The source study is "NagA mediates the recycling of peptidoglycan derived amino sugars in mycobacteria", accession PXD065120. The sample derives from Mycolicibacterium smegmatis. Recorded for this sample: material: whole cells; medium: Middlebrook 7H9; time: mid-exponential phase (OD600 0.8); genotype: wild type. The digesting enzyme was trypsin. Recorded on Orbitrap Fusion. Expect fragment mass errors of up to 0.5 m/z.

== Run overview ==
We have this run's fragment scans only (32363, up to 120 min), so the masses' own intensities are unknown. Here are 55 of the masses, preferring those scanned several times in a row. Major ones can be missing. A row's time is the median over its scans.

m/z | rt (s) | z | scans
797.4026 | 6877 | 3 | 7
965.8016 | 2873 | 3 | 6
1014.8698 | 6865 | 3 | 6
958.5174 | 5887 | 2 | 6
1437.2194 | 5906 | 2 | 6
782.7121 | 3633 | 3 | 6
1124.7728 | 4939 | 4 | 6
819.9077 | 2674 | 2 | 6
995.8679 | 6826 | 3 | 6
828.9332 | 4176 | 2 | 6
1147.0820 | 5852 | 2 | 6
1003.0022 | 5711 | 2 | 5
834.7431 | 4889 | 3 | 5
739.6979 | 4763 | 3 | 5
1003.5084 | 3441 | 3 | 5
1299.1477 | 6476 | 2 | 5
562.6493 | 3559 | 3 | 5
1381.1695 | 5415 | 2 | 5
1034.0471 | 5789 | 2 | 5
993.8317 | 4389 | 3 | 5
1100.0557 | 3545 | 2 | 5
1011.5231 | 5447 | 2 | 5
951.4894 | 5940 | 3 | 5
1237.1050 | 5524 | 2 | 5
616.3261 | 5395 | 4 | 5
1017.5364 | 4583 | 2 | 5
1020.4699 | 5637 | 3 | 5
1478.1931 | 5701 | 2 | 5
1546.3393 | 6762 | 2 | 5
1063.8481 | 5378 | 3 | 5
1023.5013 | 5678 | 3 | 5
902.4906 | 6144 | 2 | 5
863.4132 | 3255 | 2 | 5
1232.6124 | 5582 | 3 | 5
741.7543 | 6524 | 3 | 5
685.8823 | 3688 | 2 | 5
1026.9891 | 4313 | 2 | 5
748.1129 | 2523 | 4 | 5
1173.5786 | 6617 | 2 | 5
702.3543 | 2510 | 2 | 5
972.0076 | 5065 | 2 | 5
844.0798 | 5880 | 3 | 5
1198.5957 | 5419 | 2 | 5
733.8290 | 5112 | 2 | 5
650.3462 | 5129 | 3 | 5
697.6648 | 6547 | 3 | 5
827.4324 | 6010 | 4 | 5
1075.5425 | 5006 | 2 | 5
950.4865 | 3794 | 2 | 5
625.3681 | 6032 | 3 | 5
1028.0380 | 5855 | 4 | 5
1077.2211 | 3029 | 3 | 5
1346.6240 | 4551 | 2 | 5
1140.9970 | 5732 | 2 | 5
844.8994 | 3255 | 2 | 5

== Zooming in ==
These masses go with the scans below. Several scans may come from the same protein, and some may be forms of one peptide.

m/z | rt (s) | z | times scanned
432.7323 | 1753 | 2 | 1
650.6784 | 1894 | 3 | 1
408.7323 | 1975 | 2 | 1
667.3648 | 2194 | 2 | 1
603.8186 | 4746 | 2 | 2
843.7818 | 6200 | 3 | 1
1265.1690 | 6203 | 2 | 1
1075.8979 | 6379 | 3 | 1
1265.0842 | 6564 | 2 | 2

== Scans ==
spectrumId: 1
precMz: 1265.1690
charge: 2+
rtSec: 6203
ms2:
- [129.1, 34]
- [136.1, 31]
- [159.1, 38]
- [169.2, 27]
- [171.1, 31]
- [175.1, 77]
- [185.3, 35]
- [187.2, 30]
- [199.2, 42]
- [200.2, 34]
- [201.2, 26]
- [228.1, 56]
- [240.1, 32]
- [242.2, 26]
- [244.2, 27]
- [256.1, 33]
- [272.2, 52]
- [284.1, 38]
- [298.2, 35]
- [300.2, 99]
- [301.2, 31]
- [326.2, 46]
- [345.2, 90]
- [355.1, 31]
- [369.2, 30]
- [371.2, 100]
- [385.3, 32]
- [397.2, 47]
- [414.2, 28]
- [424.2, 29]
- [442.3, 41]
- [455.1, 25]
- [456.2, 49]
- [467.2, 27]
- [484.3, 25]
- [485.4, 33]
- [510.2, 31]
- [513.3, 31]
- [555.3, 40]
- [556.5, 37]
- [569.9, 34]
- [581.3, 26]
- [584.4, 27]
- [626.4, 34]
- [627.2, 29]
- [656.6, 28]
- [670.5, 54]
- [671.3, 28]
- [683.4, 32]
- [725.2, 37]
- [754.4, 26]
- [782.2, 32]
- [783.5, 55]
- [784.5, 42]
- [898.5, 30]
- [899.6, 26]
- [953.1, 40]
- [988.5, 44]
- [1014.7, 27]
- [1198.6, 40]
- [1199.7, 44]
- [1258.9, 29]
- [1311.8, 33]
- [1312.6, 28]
Likeliest peptide: ADIALAAGADVLHLGQDDLPLDVAR (99%)
Peak labels: 175.1 y1, 345.2 y3, 670.5 y6, 783.5 y7, 898.5 y8, 1198.6 y11, 1311.8 y12, 656.6 y12^2, 725.2 y13^2, 187.2 b2, 300.2 b3, 371.2 b4, 484.3 b5, 555.3 b6, 626.4 b7, 683.4 b8, 754.4 b9, 1014.7 y20-18^2, 169.2 b2-18, 159.1 a2, 272.2 a3, 671.3 y6 isotope, 1312.6 y12 isotope

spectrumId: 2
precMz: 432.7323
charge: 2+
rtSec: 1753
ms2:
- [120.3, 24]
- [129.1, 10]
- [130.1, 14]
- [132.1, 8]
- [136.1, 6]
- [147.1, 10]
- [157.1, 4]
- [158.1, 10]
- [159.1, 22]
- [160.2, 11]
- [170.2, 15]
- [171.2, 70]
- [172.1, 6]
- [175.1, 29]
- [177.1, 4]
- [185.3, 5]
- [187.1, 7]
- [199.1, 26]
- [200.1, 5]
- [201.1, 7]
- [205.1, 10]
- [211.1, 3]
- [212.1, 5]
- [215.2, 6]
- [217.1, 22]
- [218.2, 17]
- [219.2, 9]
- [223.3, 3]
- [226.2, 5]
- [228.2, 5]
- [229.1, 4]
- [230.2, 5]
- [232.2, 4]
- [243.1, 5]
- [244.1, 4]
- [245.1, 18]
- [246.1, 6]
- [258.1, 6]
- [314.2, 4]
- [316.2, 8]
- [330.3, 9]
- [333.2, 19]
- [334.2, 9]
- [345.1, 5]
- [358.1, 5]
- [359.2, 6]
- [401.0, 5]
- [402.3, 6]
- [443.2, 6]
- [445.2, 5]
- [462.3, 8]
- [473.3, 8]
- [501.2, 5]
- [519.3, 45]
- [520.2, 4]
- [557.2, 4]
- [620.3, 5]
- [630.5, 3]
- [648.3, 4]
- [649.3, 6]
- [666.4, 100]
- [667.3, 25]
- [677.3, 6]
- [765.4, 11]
Likeliest peptide: VVFGEASR (99%)
Peak labels: 175.1 y1, 333.2 y3, 462.3 y4, 519.3 y5, 666.4 y6, 765.4 y7, 199.1 b2, 157.1 y1-18, 158.1 y1-17, 245.1 y2-17, 316.2 y3-17, 445.2 y4-17, 501.2 y5-18, 648.3 y6-18, 649.3 y6-17, 171.2 a2, 520.2 y5 isotope, 667.3 y6 isotope

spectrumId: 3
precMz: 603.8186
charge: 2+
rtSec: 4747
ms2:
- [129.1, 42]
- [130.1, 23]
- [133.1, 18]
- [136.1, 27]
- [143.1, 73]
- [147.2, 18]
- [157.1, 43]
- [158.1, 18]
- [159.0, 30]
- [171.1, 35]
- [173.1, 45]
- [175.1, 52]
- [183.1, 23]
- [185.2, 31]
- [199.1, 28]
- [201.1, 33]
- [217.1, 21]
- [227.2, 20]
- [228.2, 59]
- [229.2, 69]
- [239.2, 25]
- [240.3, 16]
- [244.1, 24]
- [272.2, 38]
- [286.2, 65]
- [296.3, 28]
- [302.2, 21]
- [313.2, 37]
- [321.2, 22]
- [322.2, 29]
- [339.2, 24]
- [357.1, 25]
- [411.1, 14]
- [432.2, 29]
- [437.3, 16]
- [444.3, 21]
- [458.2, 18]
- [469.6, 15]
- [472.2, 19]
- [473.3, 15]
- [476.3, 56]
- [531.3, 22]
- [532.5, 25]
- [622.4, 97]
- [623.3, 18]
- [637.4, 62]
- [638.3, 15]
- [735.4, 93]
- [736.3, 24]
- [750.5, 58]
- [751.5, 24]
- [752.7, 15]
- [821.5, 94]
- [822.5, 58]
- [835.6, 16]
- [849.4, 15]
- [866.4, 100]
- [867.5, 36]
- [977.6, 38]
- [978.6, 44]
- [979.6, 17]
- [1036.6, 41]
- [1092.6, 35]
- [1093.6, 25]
Likeliest peptide: GLGLMIGNEFR (99%)
Peak labels: 175.1 y1, 322.2 y2, 622.4 y5, 735.4 y6, 866.4 y7, 1036.6 y9, 171.1 b2, 228.2 b3, 472.2 b5, 157.1 y1-18, 143.1 a2, 444.3 a5, 623.3 y5 isotope, 736.3 y6 isotope, 867.5 y7 isotope

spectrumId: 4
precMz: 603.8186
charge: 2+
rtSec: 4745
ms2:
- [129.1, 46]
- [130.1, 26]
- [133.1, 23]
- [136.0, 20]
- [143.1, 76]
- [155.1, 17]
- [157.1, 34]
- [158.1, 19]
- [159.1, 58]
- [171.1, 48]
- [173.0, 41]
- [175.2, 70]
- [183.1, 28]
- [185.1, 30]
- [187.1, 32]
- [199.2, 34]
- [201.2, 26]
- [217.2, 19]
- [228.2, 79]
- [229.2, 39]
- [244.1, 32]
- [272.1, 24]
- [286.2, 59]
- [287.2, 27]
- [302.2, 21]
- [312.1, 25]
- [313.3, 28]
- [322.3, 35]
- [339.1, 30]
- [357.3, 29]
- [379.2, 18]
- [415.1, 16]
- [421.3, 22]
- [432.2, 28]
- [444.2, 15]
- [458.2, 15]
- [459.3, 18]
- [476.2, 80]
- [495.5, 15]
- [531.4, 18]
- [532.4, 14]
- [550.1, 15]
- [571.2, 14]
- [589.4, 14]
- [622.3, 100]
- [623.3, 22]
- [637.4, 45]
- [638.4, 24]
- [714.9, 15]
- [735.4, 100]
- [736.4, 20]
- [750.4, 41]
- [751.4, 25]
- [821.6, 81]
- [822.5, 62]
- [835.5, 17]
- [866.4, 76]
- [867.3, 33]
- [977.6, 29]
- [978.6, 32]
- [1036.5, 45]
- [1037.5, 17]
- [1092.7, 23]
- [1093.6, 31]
Same precursor as scan 3 and at about the same time. Recurring here: scan 3's b2, b3, y1, y2, y5, y6, y7 and y9.
Likeliest peptide: GLGLMIGNEFR (99%)
Peak labels: 175.2 y1, 322.3 y2, 622.3 y5, 735.4 y6, 866.4 y7, 1036.5 y9, 171.1 b2, 228.2 b3, 157.1 y1-18, 143.1 a2, 313.3 a4, 444.2 a5, 623.3 y5 isotope, 736.4 y6 isotope, 867.3 y7 isotope, 1037.5 y9 isotope

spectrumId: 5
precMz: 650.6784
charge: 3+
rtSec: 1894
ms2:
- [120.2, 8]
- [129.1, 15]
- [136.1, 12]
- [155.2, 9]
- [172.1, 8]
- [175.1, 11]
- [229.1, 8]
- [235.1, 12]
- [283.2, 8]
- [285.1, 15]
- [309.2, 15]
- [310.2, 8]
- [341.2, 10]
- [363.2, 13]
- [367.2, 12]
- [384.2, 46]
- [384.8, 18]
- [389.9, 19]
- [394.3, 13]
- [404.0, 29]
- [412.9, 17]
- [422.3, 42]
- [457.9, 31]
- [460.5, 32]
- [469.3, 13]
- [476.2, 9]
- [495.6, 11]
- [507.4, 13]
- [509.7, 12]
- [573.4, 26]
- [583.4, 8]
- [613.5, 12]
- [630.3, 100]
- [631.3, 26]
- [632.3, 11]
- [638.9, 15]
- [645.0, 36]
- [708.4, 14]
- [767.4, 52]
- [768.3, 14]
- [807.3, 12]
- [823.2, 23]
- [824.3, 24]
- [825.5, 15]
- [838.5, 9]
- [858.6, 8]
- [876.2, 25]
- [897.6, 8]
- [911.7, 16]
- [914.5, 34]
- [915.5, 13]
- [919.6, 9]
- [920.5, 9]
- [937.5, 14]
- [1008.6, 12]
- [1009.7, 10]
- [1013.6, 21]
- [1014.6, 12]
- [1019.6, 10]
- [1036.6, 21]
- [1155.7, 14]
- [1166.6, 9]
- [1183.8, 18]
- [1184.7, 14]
Likeliest peptide: QATGRPNVIVFHGGFHGR (99%)
Peak labels: 175.1 y1, 573.4 y5, 630.3 y6, 767.4 y7, 384.2 y7^2, 914.5 y8, 457.9 y8^2, 1013.6 y9, 507.4 y9^2, 613.5 y11^2, 825.5 y15^2, 876.2 y16^2, 911.7 y17^2, 363.2 b7^2, 412.9 b8^2, 937.5 b9, 469.3 b9^2, 1036.6 b10, 1183.8 b11, 283.2 b3-18, 341.2 b4-17, 708.4 b7-17, 919.6 b9-18, 172.1 a2, 583.4 b11-18^2 or a6, 645.0 prec-18^3, 120.2 imm. F, 631.3 y6 isotope, 768.3 y7 isotope, 915.5 y8 isotope, 1014.6 y9 isotope, 1184.7 b11 isotope

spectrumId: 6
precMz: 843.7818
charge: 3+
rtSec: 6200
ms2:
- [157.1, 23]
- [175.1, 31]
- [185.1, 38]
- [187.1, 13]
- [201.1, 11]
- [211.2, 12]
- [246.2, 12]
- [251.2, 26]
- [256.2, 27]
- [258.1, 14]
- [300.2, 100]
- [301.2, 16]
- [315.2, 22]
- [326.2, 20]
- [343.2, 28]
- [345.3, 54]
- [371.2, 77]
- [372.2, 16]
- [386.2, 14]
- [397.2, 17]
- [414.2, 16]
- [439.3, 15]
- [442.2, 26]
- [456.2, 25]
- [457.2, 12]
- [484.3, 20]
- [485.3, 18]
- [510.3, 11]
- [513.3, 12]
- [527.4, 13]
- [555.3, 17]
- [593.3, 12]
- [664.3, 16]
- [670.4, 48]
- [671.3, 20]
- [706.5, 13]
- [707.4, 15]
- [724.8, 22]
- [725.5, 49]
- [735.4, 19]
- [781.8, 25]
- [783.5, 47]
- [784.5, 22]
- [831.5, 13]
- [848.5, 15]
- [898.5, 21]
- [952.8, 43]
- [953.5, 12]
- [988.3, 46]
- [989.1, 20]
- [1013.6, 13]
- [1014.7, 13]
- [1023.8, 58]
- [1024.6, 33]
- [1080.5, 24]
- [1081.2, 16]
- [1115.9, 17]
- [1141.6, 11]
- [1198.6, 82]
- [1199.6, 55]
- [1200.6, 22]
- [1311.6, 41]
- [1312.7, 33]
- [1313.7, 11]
Same neutral mass as scan 1, in a different charge state and at about the same time. Shared peaks include scan 1's y1, y3, y6, y7, y8, y11, y12 and y13^2.
Likeliest peptide: ADIALAAGADVLHLGQDDLPLDVAR (99%)
Peak labels: 175.1 y1, 246.2 y2, 345.3 y3, 670.4 y6, 783.5 y7, 898.5 y8, 1013.6 y9, 1141.6 y10, 1198.6 y11, 1311.6 y12, 724.8 y13^2, 952.8 y18^2, 988.3 y19^2, 1023.8 y20^2, 1080.5 y21^2, 1115.9 y22^2, 187.1 b2, 300.2 b3, 371.2 b4, 484.3 b5, 555.3 b6, 157.1 y1-18, 442.2 y4-18, 343.2 a4, 456.2 a5, 527.4 a6, 781.8 y23^3 or y14^2, 372.2 b4 isotope, 671.3 y6 isotope, 784.5 y7 isotope, 1199.6 y11 isotope, 1312.7 y12 isotope

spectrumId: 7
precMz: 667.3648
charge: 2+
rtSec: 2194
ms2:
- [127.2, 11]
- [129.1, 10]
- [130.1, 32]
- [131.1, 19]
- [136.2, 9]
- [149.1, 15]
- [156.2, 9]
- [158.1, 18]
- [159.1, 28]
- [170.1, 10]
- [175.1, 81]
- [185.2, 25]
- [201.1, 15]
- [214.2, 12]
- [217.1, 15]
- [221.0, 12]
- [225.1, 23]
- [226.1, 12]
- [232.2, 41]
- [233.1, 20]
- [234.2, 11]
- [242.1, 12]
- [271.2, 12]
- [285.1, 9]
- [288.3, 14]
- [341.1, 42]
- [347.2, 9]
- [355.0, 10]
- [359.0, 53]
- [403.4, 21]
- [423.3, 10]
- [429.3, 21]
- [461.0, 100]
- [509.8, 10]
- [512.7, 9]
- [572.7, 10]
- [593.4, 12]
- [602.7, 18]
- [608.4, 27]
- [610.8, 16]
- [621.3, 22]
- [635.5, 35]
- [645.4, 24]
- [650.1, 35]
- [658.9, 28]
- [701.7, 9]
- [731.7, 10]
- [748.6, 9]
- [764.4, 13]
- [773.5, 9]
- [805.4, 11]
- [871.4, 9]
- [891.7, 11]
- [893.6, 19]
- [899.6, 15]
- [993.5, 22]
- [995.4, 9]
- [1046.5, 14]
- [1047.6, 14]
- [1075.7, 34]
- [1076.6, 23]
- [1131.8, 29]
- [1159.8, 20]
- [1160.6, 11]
Likeliest peptide: LQGDRETVFLR (99%)
Peak labels: 175.1 y1, 288.3 y2, 635.5 y5, 764.4 y6, 461.0 y7^2, 242.1 b2, 899.6 b8, 1046.5 b9, 1159.8 b10, 158.1 y1-17, 1075.7 y9-17, 225.1 b2-17, 214.2 a2, 271.2 a3 or y2-17, 1076.6 y9-17 isotope, 1160.6 b10 isotope

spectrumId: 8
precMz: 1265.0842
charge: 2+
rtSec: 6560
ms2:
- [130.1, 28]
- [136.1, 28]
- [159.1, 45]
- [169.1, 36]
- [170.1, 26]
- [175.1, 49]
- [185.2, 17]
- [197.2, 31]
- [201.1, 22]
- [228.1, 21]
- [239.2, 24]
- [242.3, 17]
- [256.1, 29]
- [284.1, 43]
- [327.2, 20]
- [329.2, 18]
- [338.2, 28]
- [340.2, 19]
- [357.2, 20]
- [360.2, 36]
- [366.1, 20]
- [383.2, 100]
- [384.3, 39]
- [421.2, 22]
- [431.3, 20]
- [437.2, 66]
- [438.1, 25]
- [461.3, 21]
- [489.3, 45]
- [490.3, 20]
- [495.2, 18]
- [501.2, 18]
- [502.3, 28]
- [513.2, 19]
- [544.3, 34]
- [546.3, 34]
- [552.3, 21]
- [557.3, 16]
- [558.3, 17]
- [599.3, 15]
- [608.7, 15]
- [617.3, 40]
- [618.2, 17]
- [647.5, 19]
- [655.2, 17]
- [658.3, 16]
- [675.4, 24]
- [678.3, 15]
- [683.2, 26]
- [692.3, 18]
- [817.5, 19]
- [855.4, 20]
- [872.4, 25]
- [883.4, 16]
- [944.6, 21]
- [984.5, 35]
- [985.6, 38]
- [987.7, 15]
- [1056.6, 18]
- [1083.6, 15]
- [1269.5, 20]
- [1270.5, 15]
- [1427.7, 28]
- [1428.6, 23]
Likeliest peptide: WPVYEQSLVGTWVTAEMDMMR (99%)
Peak labels: 175.1 y1, 437.2 y3, 552.3 y4, 683.2 y5, 883.4 y7, 984.5 y8, 1083.6 y9, 1269.5 y10, 1427.7 y12, 284.1 b2, 383.2 b3, 546.3 b4, 675.4 b5, 872.4 b7-18, 256.1 a2, 136.1 imm. Y, 438.1 y3 isotope, 1270.5 y10 isotope, 1428.6 y12 isotope

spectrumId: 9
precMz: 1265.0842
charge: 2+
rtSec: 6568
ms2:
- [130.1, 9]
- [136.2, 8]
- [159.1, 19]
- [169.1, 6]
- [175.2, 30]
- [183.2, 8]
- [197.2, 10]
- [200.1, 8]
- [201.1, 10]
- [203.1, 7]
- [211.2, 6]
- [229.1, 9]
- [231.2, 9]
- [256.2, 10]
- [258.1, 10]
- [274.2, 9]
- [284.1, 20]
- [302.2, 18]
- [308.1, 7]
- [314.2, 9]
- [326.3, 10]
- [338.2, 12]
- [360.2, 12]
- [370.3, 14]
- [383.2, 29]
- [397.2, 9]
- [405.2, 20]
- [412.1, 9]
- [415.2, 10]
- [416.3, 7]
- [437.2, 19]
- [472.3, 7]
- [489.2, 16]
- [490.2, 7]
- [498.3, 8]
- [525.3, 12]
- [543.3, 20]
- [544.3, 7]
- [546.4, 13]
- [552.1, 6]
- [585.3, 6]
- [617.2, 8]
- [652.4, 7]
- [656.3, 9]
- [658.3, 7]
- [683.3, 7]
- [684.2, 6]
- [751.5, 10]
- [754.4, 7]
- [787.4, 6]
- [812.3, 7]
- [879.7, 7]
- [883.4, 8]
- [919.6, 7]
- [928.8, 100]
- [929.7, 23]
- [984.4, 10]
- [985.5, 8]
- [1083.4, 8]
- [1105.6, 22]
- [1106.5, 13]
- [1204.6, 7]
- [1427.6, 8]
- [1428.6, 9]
Same precursor as scan 8 and at about the same time. The peaks in common include scan 8's y1, y3, y4, y5, y7, y8, y9 and y12.
Likeliest peptide: WPVYEQSLVGTWVTAEMDMMR (99%)
Peak labels: 175.2 y1, 437.2 y3, 552.1 y4, 683.3 y5, 812.3 y6, 883.4 y7, 984.4 y8, 1083.4 y9, 1427.6 y12, 284.1 b2, 383.2 b3, 546.4 b4, 658.3 b5-17, 1428.6 b12-18, 256.2 a2, 136.2 imm. Y

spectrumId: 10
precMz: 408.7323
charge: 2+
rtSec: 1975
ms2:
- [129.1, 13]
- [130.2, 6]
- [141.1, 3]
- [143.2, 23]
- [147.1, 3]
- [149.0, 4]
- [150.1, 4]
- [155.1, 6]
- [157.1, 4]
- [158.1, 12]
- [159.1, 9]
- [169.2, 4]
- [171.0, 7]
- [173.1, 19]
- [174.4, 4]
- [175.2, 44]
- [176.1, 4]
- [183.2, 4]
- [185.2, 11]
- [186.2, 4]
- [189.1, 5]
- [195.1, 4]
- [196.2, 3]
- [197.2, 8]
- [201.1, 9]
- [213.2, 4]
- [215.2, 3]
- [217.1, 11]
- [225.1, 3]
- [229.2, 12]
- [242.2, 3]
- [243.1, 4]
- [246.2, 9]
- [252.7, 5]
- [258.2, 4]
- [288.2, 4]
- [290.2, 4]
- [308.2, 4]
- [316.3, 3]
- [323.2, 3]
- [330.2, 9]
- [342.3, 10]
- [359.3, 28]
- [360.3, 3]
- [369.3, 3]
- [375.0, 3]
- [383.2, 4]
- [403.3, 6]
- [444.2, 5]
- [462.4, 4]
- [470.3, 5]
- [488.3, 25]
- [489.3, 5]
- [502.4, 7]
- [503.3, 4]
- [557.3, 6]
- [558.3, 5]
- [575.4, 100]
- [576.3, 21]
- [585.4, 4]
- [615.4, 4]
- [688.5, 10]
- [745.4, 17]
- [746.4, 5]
Likeliest peptide: AGLSELAR (99%)
Peak labels: 175.2 y1, 246.2 y2, 359.3 y3, 488.3 y4, 575.4 y5, 688.5 y6, 745.4 y7, 129.1 b2, 242.2 b3, 158.1 y1-17, 229.2 y2-17, 342.3 y3-17, 470.3 y4-18, 557.3 y5-18, 360.3 y3 isotope, 489.3 y4 isotope, 576.3 y5 isotope, 746.4 y7 isotope

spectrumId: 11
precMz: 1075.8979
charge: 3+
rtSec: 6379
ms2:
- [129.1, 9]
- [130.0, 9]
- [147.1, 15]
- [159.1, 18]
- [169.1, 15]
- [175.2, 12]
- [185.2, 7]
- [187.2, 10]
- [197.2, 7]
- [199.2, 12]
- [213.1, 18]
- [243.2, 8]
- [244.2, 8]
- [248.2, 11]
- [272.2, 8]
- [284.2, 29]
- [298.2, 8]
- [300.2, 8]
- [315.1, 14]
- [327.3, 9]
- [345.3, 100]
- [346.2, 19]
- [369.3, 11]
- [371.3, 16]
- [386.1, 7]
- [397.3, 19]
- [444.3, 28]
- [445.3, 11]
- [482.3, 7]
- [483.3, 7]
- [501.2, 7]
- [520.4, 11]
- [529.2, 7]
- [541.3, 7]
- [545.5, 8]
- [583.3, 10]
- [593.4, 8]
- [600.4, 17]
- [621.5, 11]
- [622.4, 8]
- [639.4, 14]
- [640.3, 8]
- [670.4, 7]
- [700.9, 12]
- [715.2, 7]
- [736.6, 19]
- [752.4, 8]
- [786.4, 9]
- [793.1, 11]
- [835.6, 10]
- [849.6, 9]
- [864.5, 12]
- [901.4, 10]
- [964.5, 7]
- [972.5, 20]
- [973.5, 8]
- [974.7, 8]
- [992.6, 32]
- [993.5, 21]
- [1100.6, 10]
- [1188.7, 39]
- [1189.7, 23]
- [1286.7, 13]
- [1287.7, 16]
Likeliest peptide: LHGLVTDGAGAPVPDALLEIWQADADGVVPTK (99%)
Peak labels: 147.1 y1, 248.2 y2, 345.3 y3, 444.3 y4, 272.2 y5^2, 600.4 y6, 786.4 y8, 901.4 y9, 972.5 y10, 1100.6 y11, 1286.7 y12, 520.4 b5, 621.5 b6, 397.3 b8^2, 864.5 b9, 992.6 b11, 545.5 b12^2, 1188.7 b13, 736.6 b16^2, 793.1 b17^2, 849.6 b18^2, 129.1 y1-18, 327.3 y3-18, 583.3 y6-17, 593.4 a6, 964.5 a11, 159.1 imm. W, 445.3 y4 isotope, 973.5 y10 isotope, 993.5 b11 isotope, 1189.7 b13 isotope

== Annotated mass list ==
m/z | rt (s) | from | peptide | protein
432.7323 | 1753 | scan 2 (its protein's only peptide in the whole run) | VVFGEASR | mbtH (rests on one peptide)
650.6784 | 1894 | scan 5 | QATGRPNVIVFHGGFHGR | (S)-3-amino-2-methylpropionate transaminase (I7FBL3)
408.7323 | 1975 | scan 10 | AGLSELAR | Polyprenyl synthetase (A0R029)
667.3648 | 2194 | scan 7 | LQGDRETVFLR | pcaG
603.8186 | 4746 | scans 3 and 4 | GLGLMIGNEFR | (S)-3-amino-2-methylpropionate transaminase (I7FBL3)
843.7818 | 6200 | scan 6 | ADIALAAGADVLHLGQDDLPLDVAR | thiE
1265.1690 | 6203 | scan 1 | ADIALAAGADVLHLGQDDLPLDVAR | thiE
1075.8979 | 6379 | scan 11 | LHGLVTDGAGAPVPDALLEIWQADADGVVPTK | pcaG
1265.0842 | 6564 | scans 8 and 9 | WPVYEQSLVGTWVTAEMDMMR | Glutamine amidotransferase class-I (I7FPD2)

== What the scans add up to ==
- Scans 3, 4 and 5: 2 peptides of (S)-3-amino-2-methylpropionate transaminase (MSMEI_2427, I7FBL3). These scans cover residues 112-129 and 343-353 of its 417 residues.
- Scans 7 and 11: 2 peptides of Protocatechuate 3,4-dioxygenase, alpha subunit (pcaG, A0QVK1). These scans cover residues 39-70 and 169-179 of its 185 residues.